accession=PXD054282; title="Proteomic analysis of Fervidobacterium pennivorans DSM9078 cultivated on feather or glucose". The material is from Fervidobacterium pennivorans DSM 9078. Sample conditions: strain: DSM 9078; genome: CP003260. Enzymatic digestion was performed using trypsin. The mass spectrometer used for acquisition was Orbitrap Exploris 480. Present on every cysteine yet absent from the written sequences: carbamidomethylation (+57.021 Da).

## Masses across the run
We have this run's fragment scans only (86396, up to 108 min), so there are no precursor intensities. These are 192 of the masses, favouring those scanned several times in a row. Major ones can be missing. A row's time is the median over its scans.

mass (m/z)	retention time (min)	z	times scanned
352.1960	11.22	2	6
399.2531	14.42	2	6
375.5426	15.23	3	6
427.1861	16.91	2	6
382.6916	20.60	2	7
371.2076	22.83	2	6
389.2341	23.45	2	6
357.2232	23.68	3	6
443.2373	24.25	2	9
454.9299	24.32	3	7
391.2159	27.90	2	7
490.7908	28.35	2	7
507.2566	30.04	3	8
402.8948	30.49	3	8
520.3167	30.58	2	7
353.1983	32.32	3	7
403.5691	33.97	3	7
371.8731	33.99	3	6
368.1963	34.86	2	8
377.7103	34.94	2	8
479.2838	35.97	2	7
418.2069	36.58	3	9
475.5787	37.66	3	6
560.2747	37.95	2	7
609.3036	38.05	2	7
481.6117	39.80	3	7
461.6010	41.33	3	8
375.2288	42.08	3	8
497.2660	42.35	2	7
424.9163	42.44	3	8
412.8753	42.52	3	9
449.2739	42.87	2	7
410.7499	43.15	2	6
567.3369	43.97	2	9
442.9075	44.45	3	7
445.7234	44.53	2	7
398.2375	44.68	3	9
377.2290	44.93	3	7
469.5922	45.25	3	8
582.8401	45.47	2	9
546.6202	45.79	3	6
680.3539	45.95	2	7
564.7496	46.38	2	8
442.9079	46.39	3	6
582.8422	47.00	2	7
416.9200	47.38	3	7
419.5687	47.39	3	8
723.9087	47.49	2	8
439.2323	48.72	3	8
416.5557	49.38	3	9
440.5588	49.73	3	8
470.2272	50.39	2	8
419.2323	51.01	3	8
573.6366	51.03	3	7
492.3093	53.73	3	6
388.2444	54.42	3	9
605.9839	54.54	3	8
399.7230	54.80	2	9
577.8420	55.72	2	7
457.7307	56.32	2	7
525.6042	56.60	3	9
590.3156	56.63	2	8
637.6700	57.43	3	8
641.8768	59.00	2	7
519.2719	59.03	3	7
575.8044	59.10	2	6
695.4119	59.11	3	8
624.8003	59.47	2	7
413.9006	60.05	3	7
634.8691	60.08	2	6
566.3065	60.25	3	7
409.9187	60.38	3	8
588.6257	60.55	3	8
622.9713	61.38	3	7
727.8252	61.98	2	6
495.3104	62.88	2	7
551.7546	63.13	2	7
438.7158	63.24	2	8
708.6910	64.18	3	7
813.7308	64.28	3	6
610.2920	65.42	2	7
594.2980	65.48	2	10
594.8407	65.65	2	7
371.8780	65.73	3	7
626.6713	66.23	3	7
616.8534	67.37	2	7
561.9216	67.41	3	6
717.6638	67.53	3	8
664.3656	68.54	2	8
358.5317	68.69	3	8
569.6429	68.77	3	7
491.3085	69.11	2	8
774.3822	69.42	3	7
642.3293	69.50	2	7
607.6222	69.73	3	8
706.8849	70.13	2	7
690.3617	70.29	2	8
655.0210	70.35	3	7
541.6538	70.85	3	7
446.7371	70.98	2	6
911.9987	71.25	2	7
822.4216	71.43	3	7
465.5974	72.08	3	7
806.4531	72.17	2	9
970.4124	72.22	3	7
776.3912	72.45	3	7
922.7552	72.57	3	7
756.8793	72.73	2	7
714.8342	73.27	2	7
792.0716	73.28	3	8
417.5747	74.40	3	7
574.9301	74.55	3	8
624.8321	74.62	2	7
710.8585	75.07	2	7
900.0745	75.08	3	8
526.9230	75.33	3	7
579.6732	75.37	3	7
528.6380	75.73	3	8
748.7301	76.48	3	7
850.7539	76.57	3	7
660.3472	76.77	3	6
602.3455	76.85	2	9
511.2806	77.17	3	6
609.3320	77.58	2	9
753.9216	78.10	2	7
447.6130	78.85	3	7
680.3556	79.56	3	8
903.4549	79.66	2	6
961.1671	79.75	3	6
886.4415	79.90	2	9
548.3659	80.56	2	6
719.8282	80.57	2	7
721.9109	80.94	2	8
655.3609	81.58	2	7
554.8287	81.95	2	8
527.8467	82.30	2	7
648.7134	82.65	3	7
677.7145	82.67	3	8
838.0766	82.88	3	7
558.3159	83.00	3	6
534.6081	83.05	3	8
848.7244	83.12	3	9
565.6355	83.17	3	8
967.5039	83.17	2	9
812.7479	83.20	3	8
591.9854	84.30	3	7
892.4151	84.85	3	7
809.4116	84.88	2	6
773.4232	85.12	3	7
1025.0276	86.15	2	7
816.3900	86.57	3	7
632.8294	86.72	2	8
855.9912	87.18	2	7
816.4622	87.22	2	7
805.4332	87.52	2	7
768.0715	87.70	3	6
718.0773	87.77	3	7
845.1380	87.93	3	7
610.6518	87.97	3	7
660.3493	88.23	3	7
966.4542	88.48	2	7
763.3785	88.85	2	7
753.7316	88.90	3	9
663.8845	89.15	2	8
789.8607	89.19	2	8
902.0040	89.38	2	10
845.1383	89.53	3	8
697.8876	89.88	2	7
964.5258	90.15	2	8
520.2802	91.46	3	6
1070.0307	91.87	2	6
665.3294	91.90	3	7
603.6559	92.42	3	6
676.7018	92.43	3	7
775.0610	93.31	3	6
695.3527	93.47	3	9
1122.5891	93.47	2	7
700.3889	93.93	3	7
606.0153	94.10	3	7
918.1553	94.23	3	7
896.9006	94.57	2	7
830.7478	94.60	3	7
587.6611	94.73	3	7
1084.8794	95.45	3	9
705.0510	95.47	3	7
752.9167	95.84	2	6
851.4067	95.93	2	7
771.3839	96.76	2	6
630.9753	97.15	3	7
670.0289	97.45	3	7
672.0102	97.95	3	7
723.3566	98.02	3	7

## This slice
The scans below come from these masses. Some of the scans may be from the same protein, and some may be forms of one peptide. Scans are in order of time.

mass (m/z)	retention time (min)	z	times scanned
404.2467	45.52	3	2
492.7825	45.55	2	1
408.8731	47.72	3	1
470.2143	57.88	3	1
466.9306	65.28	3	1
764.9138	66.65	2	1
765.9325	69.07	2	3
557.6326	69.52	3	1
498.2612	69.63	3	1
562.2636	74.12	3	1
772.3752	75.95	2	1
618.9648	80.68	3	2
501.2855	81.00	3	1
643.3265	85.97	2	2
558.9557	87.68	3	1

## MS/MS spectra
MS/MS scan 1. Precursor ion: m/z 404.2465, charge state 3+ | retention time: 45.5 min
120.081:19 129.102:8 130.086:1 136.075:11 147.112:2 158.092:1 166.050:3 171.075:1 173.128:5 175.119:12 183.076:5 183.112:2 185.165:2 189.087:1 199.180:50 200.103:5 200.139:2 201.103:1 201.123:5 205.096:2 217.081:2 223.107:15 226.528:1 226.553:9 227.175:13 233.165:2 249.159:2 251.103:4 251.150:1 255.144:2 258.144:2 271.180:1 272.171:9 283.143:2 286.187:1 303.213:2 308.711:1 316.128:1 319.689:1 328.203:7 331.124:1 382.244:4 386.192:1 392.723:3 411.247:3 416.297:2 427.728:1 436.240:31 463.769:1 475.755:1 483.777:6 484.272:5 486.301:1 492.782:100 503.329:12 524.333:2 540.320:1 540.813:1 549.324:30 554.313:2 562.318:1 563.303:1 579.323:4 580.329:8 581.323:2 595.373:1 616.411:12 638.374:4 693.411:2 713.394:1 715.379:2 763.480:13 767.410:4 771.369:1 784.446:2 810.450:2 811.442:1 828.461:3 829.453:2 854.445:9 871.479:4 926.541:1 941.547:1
Match: LLLSENLRPR (prob. 99%)
Annotation: y1-NH3+ at 158.09; int(LS-CO) at 173.13; y1+ at 175.12; int(LS-H2O) at 183.11; int(SE-CO) at 189.09; a2+ at 199.18; int(LS) at 201.12; int(SE) at 217.08; b2+ at 227.18; y2-NH3+ at 255.14; y4++ at 271.18; y2+ at 272.17; y5-NH3++ at 319.69; y5++ at 328.20; int(SEN) at 331.12; y6++ at 392.72; y3-NH3+ at 411.25; y7-NH3++ at 427.73; y7++ at 436.24; y8-H2O++ at 483.78; y8-NH3++ at 484.27; y8++ at 492.78; y4-NH3+ at 524.33; y9-H2O++ at 540.32; y9-NH3++ at 540.81; y9++ at 549.32; y5-NH3+ at 638.37; y6-NH3+ at 767.41; y6+ at 784.45; y7-NH3+ at 854.45; y7+ at 871.48
Likely also present: AQSYFLSIKR (3+), giving b2+ at 200.10; y2+ at 303.21; y3+ at 416.30; y4+ at 503.33; y5+ at 616.41; y6+ at 763.48; y7+ at 926.54

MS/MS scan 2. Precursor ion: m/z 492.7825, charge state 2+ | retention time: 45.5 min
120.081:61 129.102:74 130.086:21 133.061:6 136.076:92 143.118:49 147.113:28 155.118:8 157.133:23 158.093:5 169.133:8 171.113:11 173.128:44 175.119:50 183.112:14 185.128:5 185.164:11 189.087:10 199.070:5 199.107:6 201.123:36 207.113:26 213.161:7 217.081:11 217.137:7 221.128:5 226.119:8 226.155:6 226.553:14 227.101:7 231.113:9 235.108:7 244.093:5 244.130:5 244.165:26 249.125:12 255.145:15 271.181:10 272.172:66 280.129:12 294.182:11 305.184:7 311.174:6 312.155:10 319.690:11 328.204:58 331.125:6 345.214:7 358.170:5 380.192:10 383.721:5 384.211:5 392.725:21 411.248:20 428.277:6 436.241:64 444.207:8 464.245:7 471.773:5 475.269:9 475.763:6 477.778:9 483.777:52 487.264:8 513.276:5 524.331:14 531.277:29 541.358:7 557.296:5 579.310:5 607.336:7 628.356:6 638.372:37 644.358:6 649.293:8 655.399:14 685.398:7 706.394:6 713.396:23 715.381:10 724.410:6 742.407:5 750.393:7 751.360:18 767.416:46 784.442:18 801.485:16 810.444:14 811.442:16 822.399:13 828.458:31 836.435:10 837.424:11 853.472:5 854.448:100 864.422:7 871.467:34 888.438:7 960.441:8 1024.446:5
Relative to scan 1, the neutral mass is about 226.17 Da lighter. The peaks in common include that scan's y1+, y2+, y4++, y5++, y6+, y6++, y7+ and y7++.
Match: LSENLRPR (prob. 99%)
Annotation: y1-NH3+ at 158.09; a2+ at 173.13; y1+ at 175.12; b2-H2O+ at 183.11; int(SE-CO) at 189.09; int(SE-H2O) at 199.07; b2+ at 201.12; int(SE) at 217.08; int(EN) at 244.09; y2-NH3+ at 255.15; y4++ at 271.18; y2+ at 272.17; b3-H2O+ at 312.16; y5-NH3++ at 319.69; y5++ at 328.20; int(SEN) at 331.13; y6-H2O++ at 383.72; y6-NH3++ at 384.21; y6++ at 392.73; y3-NH3+ at 411.25; y3+ at 428.28; y7++ at 436.24; b4+ at 444.21; p-H2O++ at 483.78; int(ENLR) at 513.28; y4-NH3+ at 524.33; y4+ at 541.36; b5+ at 557.30; y5-NH3+ at 638.37; y5+ at 655.40; a6+ at 685.40; b6+ at 713.40; y6-NH3+ at 767.42; y6+ at 784.44; b7+ at 810.44; y7-H2O+ at 853.47; y7-NH3+ at 854.45; y7+ at 871.47

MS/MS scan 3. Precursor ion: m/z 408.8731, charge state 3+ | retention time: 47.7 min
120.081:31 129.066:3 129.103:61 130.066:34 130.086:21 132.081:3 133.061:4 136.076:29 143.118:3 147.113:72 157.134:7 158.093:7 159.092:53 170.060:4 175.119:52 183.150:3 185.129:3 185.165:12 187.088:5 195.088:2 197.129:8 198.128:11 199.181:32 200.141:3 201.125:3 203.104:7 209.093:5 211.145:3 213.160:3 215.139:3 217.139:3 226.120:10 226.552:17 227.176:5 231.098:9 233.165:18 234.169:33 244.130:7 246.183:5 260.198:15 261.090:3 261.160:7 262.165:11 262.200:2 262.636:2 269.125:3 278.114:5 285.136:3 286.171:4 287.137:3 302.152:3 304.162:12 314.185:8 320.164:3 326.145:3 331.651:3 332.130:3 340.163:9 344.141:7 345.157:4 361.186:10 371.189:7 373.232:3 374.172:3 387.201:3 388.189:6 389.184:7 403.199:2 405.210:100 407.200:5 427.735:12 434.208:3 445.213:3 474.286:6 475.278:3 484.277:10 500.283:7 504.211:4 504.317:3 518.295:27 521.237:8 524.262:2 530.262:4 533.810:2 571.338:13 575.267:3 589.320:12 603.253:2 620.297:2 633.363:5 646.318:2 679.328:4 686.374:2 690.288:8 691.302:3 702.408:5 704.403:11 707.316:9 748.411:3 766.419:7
Match: DKYNWLTER (prob. 99%)
Annotation: imm Y at 136.08; y1-NH3+ at 158.09; imm W at 159.09; y1+ at 175.12; b2-H2O+ at 226.12; b2+ at 244.13; y2-NH3+ at 287.14; y2+ at 304.16; b5-H2O++ at 345.16; y3-H2O+ at 387.20; b3-H2O+ at 389.18; p-NH3+++ at 403.20; y3+ at 405.21; y4-H2O+ at 500.28; b4-NH3+ at 504.21; y4+ at 518.30; b4+ at 521.24; int(WLTE) at 530.26; b5-NH3+ at 690.29; b5+ at 707.32

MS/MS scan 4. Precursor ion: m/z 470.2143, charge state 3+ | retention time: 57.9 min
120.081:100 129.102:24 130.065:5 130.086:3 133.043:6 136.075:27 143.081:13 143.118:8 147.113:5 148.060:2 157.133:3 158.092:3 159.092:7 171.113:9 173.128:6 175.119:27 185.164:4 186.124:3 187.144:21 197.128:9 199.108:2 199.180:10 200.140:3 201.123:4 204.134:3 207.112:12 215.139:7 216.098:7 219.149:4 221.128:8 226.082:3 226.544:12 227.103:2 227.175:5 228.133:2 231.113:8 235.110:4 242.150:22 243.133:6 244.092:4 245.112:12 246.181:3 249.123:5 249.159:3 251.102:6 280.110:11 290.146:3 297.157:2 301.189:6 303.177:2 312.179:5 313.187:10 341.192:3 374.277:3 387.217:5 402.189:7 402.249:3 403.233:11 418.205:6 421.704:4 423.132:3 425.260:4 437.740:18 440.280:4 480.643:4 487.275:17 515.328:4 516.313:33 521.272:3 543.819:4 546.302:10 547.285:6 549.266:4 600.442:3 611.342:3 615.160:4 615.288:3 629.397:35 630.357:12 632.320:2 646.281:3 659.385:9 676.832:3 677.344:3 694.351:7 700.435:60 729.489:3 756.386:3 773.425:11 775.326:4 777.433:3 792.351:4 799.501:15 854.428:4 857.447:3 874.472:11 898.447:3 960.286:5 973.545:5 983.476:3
Match: FDYENEWIHR (prob. 80%)
Annotation: imm F at 120.08; imm Y at 136.08; y1-NH3+ at 158.09; imm W at 159.09; y1+ at 175.12; a2+ at 235.11; y2+ at 312.18; y3+ at 425.26; y4+ at 611.34; y6+ at 854.43; y7+ at 983.48

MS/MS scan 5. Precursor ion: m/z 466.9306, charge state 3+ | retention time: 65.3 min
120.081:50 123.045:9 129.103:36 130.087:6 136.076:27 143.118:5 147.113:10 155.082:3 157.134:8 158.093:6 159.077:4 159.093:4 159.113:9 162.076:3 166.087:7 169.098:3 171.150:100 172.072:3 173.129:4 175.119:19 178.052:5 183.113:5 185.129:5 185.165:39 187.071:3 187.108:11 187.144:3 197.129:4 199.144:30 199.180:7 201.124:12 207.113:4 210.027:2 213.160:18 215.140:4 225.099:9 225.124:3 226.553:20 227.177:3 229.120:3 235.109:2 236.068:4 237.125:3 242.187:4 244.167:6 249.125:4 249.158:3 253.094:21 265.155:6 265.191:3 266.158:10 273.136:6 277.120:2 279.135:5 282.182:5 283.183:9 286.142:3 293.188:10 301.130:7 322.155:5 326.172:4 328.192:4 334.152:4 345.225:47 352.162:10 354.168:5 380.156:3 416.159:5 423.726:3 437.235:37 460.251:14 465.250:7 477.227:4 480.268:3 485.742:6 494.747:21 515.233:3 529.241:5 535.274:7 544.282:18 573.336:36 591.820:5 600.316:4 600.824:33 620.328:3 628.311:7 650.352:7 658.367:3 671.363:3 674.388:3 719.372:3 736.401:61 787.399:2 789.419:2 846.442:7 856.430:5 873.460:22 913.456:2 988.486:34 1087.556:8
Match: VVLVDHYIDGLR (prob. 99%)
Annotation: imm Y at 136.08; y1-NH3+ at 158.09; a2+ at 171.15; y1+ at 175.12; int(VL-CO) at 185.17; b2+ at 199.14; int(ID-CO) at 201.12; int(VL) at 213.16; int(DH-CO) at 225.10; int(ID) at 229.12; int(DH) at 253.09; int(HY-CO) at 273.14; int(IDG) at 286.14; int(HY) at 301.13; y3+ at 345.23; int(VDH) at 352.16; int(DHY) at 416.16; y7++ at 437.24; y4+ at 460.25; int(LVDH) at 465.25; y8-H2O++ at 485.74; y8++ at 494.75; int(DHYI) at 529.24; y9-H2O++ at 535.27; y9++ at 544.28; y5+ at 573.34; y10-H2O++ at 591.82; y10++ at 600.82; y11++ at 650.35; y6-NH3+ at 719.37; y6+ at 736.40; y7-NH3+ at 856.43; y7+ at 873.46; y8+ at 988.49; y9+ at 1087.56

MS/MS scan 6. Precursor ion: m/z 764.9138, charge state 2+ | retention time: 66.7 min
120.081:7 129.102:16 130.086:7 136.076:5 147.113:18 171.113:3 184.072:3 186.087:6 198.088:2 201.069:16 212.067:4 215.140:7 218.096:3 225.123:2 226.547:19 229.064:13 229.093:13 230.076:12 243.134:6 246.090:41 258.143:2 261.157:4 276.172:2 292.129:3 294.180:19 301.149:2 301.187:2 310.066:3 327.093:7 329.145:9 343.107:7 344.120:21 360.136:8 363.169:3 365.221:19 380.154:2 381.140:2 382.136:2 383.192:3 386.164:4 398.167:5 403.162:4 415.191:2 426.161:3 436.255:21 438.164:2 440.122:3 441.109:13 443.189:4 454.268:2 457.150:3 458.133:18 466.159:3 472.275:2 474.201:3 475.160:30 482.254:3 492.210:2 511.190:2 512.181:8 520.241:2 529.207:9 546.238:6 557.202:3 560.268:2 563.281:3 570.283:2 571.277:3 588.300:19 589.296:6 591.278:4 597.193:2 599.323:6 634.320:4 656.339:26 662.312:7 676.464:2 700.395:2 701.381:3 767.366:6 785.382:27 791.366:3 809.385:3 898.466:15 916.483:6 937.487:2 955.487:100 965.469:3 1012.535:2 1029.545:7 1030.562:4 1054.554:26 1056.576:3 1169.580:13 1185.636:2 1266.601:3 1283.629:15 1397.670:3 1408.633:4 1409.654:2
Match: ELTGVLNTLPTENK (prob. 90%)
Annotation: y1-H2O+ at 129.10; y1-NH3+ at 130.09; y1+ at 147.11; a2+ at 215.14; b2-H2O+ at 225.12; b2+ at 243.13; y2+ at 261.16; b4-H2O+ at 383.19; b5-H2O+ at 482.25; y5-H2O+ at 570.28; y5-NH3+ at 571.28; y5+ at 588.30; y13++ at 700.40; y6+ at 701.38; y8-H2O+ at 898.47; y8+ at 916.48; y9-NH3+ at 1012.54; y9+ at 1029.55; y11+ at 1185.64

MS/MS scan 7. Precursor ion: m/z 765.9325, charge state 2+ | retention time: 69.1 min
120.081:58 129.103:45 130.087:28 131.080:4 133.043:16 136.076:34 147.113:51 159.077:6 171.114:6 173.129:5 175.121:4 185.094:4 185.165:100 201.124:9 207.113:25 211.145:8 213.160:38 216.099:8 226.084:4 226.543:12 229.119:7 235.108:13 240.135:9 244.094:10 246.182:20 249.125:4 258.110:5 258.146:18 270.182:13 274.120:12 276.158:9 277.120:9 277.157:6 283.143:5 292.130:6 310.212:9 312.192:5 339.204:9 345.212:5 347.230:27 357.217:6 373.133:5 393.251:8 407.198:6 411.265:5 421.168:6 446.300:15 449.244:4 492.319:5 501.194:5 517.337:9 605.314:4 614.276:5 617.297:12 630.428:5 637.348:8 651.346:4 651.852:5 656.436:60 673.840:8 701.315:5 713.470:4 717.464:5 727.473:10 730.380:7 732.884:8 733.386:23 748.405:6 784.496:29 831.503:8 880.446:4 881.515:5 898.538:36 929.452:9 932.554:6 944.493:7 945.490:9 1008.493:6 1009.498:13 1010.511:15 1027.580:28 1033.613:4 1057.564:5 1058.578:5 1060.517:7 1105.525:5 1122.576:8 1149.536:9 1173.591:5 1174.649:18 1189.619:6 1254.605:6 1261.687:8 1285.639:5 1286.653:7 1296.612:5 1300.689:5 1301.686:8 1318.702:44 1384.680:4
Match: VIGSFENGAPLVTVK (prob. 99%)
Annotation: imm F at 120.08; y1-H2O+ at 129.10; y1-NH3+ at 130.09; y1+ at 147.11; int(IG) at 171.11; int(VT-CO) at 173.13; a2+ at 185.17; int(VT) at 201.12; int(SF-CO) at 207.11; int(PL) at 211.15; b2+ at 213.16; int(EN-CO) at 216.10; int(EN-H2O) at 226.08; int(SF) at 235.11; int(IGS-H2O) at 240.14; int(EN) at 244.09; y2+ at 246.18; int(FE-CO) at 249.13; int(IGS) at 258.15; b3+ at 270.18; int(GSF-H2O) at 274.12; int(FE) at 277.12; int(GSF) at 292.13; int(PLV) at 310.21; b4-H2O+ at 339.20; y3+ at 347.23; b4+ at 357.22; int(PLVT) at 411.27; y4+ at 446.30; y13-NH3++ at 651.35; y13-NH3++ isotope at 651.85; y6+ at 656.44; y7+ at 727.47; y8+ at 784.50; y9-NH3+ at 881.52; y9+ at 898.54; y10+ at 1027.58; y11+ at 1174.65; y12+ at 1261.69; y13-H2O+ at 1300.69; y13-NH3+ at 1301.69; y13+ at 1318.70

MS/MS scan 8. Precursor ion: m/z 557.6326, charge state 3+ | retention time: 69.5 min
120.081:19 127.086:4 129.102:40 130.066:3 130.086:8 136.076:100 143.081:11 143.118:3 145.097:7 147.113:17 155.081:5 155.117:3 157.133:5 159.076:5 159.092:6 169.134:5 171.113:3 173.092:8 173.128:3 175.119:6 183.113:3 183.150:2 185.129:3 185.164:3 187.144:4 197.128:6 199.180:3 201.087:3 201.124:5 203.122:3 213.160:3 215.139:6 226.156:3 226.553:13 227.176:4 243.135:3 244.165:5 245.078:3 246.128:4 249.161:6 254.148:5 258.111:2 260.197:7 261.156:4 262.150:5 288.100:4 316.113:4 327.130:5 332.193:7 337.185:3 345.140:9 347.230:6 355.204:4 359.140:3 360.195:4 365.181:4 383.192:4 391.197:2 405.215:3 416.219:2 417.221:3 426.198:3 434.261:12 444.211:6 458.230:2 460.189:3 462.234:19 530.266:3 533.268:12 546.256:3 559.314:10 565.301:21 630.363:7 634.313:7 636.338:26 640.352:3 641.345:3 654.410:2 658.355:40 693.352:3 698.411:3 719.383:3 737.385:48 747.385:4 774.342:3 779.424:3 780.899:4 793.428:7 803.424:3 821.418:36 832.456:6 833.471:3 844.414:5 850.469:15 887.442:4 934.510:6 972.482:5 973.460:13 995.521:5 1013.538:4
Match: KFEGPVYLTAMSSIK (prob. 99%)
Annotation: imm F at 120.08; int(GP-CO) at 127.09; y1-H2O+ at 129.10; y1-NH3+ at 130.09; imm Y at 136.08; int(TA-CO) at 145.10; y1+ at 147.11; int(GP) at 155.08; int(PV-CO) at 169.13; int(TA) at 173.09; int(SI-CO) at 173.13; int(SI-H2O) at 183.11; int(LT-CO) at 187.14; int(PV) at 197.13; int(SI) at 201.12; int(LT) at 215.14; int(GPV) at 254.15; y2+ at 260.20; y3+ at 347.23; y7-H2O++ at 360.20; int(EGPV) at 383.19; b3+ at 405.22; y8-NH3++ at 417.22; y4+ at 434.26; b4+ at 462.23; y5+ at 565.30; a6+ at 630.36; y6+ at 636.34; b6+ at 658.36; y7+ at 737.39; a7+ at 793.43; b7+ at 821.42; y8-H2O+ at 832.46; y8+ at 850.47; b8+ at 934.51; y9-H2O+ at 995.52; y9+ at 1013.54

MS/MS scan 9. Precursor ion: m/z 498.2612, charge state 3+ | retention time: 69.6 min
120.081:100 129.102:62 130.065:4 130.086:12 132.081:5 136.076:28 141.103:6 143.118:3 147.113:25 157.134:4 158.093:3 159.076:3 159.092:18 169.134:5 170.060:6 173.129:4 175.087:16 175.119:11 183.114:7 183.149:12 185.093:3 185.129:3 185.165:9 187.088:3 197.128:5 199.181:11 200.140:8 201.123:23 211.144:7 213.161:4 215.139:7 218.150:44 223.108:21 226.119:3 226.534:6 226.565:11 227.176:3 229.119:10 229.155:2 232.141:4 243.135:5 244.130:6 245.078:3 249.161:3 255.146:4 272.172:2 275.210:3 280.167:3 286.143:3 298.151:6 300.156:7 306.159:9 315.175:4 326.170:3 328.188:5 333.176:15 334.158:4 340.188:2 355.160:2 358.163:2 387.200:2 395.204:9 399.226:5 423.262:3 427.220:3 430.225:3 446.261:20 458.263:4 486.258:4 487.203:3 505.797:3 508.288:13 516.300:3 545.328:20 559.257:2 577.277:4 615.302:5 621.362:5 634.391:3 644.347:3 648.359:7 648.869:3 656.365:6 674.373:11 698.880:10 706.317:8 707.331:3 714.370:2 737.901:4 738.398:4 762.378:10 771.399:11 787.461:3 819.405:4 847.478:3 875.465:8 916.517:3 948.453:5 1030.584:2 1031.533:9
Match: FWKDELEVLDAK (prob. 99%)
Annotation: imm F at 120.08; y1-H2O+ at 129.10; y1-NH3+ at 130.09; y1+ at 147.11; imm W at 159.09; int(VL-CO) at 185.17; y2-H2O+ at 200.14; y2-NH3+ at 201.12; int(VL) at 213.16; int(EL-CO) at 215.14; y2+ at 218.15; int(EV) at 229.12; int(EL) at 243.14; int(KD) at 244.13; int(DE) at 245.08; int(LDA) at 300.16; a2+ at 306.16; int(VLD) at 328.19; y3+ at 333.18; b2+ at 334.16; int(DEL) at 358.16; int(VLDA) at 399.23; y4+ at 446.26; int(KDEL) at 486.26; int(DELE) at 487.20; y5+ at 545.33; b4-H2O+ at 559.26; b4+ at 577.28; y6-H2O+ at 656.37; y6+ at 674.37; b5+ at 706.32; y7+ at 787.46; b6+ at 819.41; y8+ at 916.52; b7+ at 948.45; y9+ at 1031.53

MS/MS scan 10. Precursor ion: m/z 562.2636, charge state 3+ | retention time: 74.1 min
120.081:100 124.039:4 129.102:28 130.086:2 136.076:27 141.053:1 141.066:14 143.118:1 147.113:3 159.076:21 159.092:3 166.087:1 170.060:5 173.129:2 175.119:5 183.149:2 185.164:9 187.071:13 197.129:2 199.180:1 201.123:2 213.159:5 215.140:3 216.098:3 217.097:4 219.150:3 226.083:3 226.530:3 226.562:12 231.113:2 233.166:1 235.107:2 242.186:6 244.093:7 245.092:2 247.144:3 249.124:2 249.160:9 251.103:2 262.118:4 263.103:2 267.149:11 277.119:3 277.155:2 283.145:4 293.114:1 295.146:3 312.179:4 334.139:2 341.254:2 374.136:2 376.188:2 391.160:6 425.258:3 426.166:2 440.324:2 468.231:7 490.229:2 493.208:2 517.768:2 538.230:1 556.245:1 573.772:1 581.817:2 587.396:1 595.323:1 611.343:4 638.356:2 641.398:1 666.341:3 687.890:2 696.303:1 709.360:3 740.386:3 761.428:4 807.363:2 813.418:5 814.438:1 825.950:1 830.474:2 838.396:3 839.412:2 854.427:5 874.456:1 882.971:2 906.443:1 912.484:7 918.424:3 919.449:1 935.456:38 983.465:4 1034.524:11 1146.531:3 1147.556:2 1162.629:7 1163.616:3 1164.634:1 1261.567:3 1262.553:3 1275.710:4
Match: IYFDYENEWIHR (prob. 99%)
Annotation: imm F at 120.08; imm Y at 136.08; imm W at 159.09; y1+ at 175.12; a2+ at 249.16; b2+ at 277.16; y2+ at 312.18; y3+ at 425.26; int(YFD) at 426.17; y8++ at 573.77; y4+ at 611.34; y10-NH3++ at 696.30; y5+ at 740.39; y6+ at 854.43; y7+ at 983.47; y8+ at 1146.53; y9+ at 1261.57

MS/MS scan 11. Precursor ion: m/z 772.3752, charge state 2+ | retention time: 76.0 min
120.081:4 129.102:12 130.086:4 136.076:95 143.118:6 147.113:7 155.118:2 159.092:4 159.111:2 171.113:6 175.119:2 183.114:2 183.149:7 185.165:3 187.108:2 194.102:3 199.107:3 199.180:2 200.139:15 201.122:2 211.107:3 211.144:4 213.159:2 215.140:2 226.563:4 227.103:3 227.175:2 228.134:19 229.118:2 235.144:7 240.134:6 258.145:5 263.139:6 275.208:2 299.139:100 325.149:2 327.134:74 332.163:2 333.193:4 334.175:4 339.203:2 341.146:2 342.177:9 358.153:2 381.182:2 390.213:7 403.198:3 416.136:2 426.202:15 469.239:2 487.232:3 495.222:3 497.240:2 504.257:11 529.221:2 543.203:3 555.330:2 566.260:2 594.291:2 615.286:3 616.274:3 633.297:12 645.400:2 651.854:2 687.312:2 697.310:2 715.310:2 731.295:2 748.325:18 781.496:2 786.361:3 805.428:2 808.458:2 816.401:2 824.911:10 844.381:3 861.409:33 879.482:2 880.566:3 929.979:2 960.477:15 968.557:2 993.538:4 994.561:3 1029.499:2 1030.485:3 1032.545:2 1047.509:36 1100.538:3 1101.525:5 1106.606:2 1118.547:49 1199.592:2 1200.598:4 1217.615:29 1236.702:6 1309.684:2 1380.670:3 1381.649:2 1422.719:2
Match: YYVASVLDENGWK (prob. 99%)
Annotation: y1-H2O+ at 129.10; y1-NH3+ at 130.09; imm Y at 136.08; int(VA-CO) at 143.12; y1+ at 147.11; imm W at 159.09; int(SV-CO) at 159.11; int(VA) at 171.11; int(VL-CO) at 185.17; int(SV) at 187.11; int(LD-CO) at 201.12; int(VL) at 213.16; int(LD) at 229.12; int(YV-CO) at 235.14; int(VAS-H2O) at 240.13; int(VAS) at 258.15; int(YV) at 263.14; a2+ at 299.14; b2+ at 327.13; y2+ at 333.19; int(YVA) at 334.18; int(NGW) at 358.15; y3+ at 390.21; b3+ at 426.20; y4-NH3+ at 487.23; b4+ at 497.24; y4+ at 504.26; b5-H2O+ at 566.26; y5-H2O+ at 615.29; y5-NH3+ at 616.27; y5+ at 633.30; y6-NH3+ at 731.30; y6+ at 748.33; y7-NH3+ at 844.38; y7+ at 861.41; y8+ at 960.48; y9-H2O+ at 1029.50; y9-NH3+ at 1030.49; y9+ at 1047.51; y10-H2O+ at 1100.54; y10-NH3+ at 1101.53; y10+ at 1118.55; y11-NH3+ at 1200.60; y11+ at 1217.62; y12+ at 1380.67

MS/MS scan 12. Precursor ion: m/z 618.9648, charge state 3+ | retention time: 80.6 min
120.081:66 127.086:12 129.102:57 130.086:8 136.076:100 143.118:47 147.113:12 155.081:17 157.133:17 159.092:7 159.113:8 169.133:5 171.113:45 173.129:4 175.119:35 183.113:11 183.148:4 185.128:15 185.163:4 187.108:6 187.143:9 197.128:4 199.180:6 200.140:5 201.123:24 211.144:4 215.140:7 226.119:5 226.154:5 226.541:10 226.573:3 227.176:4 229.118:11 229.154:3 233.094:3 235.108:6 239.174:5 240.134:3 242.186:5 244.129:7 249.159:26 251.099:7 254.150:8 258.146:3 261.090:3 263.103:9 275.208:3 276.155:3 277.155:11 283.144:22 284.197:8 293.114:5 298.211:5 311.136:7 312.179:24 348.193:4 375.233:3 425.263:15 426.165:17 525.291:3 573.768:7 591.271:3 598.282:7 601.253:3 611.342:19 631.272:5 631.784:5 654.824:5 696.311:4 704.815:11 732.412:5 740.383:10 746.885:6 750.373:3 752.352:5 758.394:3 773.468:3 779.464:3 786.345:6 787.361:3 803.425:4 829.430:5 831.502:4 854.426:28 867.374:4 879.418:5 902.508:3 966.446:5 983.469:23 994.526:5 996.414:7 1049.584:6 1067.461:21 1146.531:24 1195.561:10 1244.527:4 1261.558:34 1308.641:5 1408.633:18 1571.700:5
Against scan 10, the neutral mass is about 170.10 Da heavier. The peaks in common include that scan's y3+, y4+, y5+, y6+, y7+, y8+, y8++ and y9+.
Match: VAIYFDYENEWIHR (prob. 99%)
Annotation: imm F at 120.08; imm Y at 136.08; a2+ at 143.12; int(AI-CO) at 157.13; imm W at 159.09; b2+ at 171.11; y1+ at 175.12; int(AI) at 185.13; int(FD-CO) at 235.11; int(IY-CO) at 249.16; int(FD) at 263.10; int(IY) at 277.16; int(YF-CO) at 283.14; b3+ at 284.20; int(YE) at 293.11; int(YF) at 311.14; y2+ at 312.18; int(AIY) at 348.19; y3+ at 425.26; int(YFD) at 426.17; y8++ at 573.77; y4+ at 611.34; y10-NH3++ at 696.31; y10++ at 704.82; y5+ at 740.38; y11++ at 786.35; y6+ at 854.43; y7-NH3+ at 966.45; y7+ at 983.47; y8+ at 1146.53; y9+ at 1261.56; y10+ at 1408.63; y11+ at 1571.70

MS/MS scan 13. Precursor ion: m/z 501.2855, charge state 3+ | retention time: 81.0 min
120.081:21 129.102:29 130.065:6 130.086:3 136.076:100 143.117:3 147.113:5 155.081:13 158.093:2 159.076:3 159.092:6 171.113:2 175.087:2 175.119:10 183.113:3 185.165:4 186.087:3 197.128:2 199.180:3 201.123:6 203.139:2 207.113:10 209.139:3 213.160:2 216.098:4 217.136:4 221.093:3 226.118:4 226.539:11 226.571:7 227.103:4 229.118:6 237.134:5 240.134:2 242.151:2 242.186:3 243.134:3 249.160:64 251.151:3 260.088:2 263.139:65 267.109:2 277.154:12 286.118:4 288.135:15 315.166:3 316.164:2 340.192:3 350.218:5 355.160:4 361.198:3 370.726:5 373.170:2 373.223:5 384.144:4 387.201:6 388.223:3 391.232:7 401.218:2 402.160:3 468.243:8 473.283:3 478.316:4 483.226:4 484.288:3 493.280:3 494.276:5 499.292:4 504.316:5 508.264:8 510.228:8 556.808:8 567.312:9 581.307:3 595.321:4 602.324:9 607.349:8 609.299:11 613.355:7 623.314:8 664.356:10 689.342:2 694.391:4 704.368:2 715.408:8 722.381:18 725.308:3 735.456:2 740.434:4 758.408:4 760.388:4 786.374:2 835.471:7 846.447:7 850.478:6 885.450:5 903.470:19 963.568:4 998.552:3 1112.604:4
Match: LYIDGSLHVLKPF (prob. 99%)
Annotation: imm F at 120.08; imm Y at 136.08; int(SL-H2O) at 183.11; int(VL-CO) at 185.17; int(SL) at 201.12; int(HV-CO) at 209.14; int(VL) at 213.16; int(ID) at 229.12; int(HV) at 237.13; int(LK) at 242.19; a2+ at 249.16; int(LH) at 251.15; int(DGS) at 260.09; y2+ at 263.14; b2+ at 277.15; int(LHV) at 350.22; y6++ at 370.73; int(IDGS) at 373.17; y3-H2O+ at 373.22; y3+ at 391.23; y9++ at 499.29; y4+ at 504.32; y10++ at 556.81; y11++ at 613.36; y6+ at 740.43; y10+ at 1112.60

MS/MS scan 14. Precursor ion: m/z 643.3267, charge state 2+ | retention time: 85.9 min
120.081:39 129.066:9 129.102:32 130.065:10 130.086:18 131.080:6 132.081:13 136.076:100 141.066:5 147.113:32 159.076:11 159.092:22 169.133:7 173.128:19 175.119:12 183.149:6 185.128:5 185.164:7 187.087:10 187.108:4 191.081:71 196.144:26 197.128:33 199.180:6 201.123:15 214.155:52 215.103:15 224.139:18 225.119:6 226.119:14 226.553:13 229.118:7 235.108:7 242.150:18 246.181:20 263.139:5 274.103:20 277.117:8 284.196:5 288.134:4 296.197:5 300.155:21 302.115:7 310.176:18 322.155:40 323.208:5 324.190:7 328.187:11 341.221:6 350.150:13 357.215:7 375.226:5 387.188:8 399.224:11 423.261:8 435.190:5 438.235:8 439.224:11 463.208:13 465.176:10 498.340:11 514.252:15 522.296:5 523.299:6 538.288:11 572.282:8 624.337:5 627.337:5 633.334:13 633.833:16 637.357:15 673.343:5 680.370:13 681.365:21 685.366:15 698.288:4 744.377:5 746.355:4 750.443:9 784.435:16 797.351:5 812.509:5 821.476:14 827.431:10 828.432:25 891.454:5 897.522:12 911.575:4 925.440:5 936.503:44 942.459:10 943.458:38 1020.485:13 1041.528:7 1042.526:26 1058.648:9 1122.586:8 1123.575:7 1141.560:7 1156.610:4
Match: YWDAIVDIYK (prob. 99%)
Annotation: y1-H2O+ at 129.10; y1-NH3+ at 130.09; imm Y at 136.08; y1+ at 147.11; imm W at 159.09; int(AIV) at 284.20; int(DAI) at 300.16; y2+ at 310.18; a2+ at 322.16; int(IVD) at 328.19; b2+ at 350.15; int(DAIV) at 399.22; y3+ at 423.26; b3+ at 465.18; y4+ at 538.29; y5+ at 637.36; y6+ at 750.44; y7+ at 821.48; y8+ at 936.50; y9+ at 1122.59

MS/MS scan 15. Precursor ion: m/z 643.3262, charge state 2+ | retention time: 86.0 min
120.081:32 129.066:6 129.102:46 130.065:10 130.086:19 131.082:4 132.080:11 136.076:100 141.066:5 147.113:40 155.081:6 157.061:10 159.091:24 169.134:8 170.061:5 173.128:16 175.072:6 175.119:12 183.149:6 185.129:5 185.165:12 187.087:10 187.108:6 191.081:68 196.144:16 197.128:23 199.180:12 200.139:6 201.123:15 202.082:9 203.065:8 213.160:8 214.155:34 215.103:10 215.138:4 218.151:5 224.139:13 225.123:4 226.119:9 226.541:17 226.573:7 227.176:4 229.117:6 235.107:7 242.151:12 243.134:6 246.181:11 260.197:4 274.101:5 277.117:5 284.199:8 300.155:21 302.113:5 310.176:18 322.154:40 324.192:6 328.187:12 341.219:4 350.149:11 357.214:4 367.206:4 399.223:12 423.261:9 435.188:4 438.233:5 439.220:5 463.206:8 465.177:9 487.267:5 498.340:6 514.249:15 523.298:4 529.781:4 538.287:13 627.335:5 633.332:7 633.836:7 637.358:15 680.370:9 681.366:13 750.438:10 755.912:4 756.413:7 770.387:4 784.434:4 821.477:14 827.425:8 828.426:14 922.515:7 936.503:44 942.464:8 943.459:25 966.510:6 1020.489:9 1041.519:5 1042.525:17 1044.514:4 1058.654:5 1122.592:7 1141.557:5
Same precursor as scan 14 and at about the same time. Shared peaks include scan 14's y2+, y3+, y4+, y5+, y6+, y7+, y8+ and y9+.
Match: YWDAIVDIYK (prob. 99%)
Annotation: y1-H2O+ at 129.10; y1-NH3+ at 130.09; imm Y at 136.08; y1+ at 147.11; imm W at 159.09; int(AIV) at 284.20; int(DAI) at 300.16; y2+ at 310.18; a2+ at 322.15; int(IVD) at 328.19; b2+ at 350.15; y6-NH3++ at 367.21; int(DAIV) at 399.22; y3+ at 423.26; b3+ at 465.18; y4+ at 538.29; y5+ at 637.36; y6+ at 750.44; y7+ at 821.48; y8+ at 936.50; y9+ at 1122.59

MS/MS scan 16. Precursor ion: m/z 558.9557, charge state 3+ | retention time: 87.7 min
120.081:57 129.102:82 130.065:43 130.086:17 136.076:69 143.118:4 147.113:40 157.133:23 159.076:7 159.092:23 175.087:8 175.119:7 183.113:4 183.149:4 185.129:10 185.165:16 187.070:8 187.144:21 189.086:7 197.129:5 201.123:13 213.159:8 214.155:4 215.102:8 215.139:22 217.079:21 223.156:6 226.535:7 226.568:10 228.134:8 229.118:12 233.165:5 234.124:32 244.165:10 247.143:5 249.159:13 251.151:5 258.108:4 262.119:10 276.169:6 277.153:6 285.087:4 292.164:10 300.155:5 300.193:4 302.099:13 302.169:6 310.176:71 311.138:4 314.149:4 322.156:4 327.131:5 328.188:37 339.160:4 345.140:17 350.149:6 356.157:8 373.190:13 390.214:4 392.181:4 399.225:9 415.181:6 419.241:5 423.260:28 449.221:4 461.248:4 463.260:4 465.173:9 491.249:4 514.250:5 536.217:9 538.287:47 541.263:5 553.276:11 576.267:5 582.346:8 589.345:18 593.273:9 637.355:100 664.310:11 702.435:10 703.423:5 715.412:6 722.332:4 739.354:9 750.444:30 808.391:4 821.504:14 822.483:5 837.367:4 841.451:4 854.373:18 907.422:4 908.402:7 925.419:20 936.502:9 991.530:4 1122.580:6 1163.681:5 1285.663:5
Against scan 14, the neutral mass is about 389.21 Da heavier. Shared peaks include scan 14's y1+, y2+, y3+, y4+, y5+, y6+, y8+ and y9+. Shifted by that mass: that scan's b2+ to 739.35 (b5+ here).
Match: NFKYWDAIVDIYK (prob. 99%)
Annotation: imm F at 120.08; y1-H2O+ at 129.10; y1-NH3+ at 130.09; imm Y at 136.08; y1+ at 147.11; int(AI-CO) at 157.13; int(DA-CO) at 159.08; imm W at 159.09; int(AI) at 185.13; int(IV-CO) at 185.17; int(DA) at 187.07; int(DI-CO) at 201.12; int(IV) at 213.16; int(VD) at 215.10; int(DI) at 229.12; a2+ at 234.12; int(IY-CO) at 249.16; b2+ at 262.12; int(FK) at 276.17; int(IY) at 277.15; y2-H2O+ at 292.16; int(DAI) at 300.16; y2+ at 310.18; int(YW-CO) at 322.16; int(IVD) at 328.19; int(YW) at 350.15; b3-NH3+ at 373.19; b3+ at 390.21; int(DIY) at 392.18; int(DAIV) at 399.23; y3+ at 423.26; int(YWD) at 465.17; int(VDIY) at 491.25; int(YWDA) at 536.22; y4+ at 538.29; b4+ at 553.28; int(KYWD) at 593.27; y5+ at 637.36; b5-NH3+ at 722.33; b5+ at 739.35; y6+ at 750.44; b7-NH3+ at 908.40; b7+ at 925.42; y8+ at 936.50; y9+ at 1122.58

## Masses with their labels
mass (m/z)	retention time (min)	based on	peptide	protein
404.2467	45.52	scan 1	LLLSENLRPR	Beta-galactosidase (H9UBS1)
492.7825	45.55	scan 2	LSENLRPR	Beta-galactosidase (H9UBS1)
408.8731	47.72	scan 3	DKYNWLTER	Beta-galactosidase (H9UBS1)
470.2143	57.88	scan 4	FDYENEWIHR (uncertain)	Beta-galactosidase (H9UBS1), if the peptide is right
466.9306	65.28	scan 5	VVLVDHYIDGLR	Transcriptional regulator (H9UE32)
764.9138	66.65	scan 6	ELTGVLNTLPTENK	Beta-galactosidase (H9UBS1)
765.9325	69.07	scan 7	VIGSFENGAPLVTVK	Beta-galactosidase (H9UBS1)
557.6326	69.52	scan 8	KFEGPVYLTAMSSIK	Beta-galactosidase (H9UBS1)
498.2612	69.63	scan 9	FWKDELEVLDAK	Beta-galactosidase (H9UBS1)
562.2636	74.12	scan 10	IYFDYENEWIHR	Beta-galactosidase (H9UBS1)
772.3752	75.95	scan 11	YYVASVLDENGWK	Beta-galactosidase (H9UBS1)
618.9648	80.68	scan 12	VAIYFDYENEWIHR	Beta-galactosidase (H9UBS1)
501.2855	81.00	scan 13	LYIDGSLHVLKPF	Beta-galactosidase (H9UBS1)
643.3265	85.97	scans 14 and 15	YWDAIVDIYK	Beta-galactosidase (H9UBS1)
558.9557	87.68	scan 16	NFKYWDAIVDIYK	Beta-galactosidase (H9UBS1)

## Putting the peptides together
- Scans 1, 2, 3, 6, 7, 8, 9, 10, 11, 12, 13, 14, 15 and 16: 13 peptides of Beta-galactosidase (Ferpe_0848, H9UBS1). These scans cover residues 380-393, 400-412, 454-477, 512-538, 542-564 and 581-607 of its 614 residues. Scan 4 may belong here too.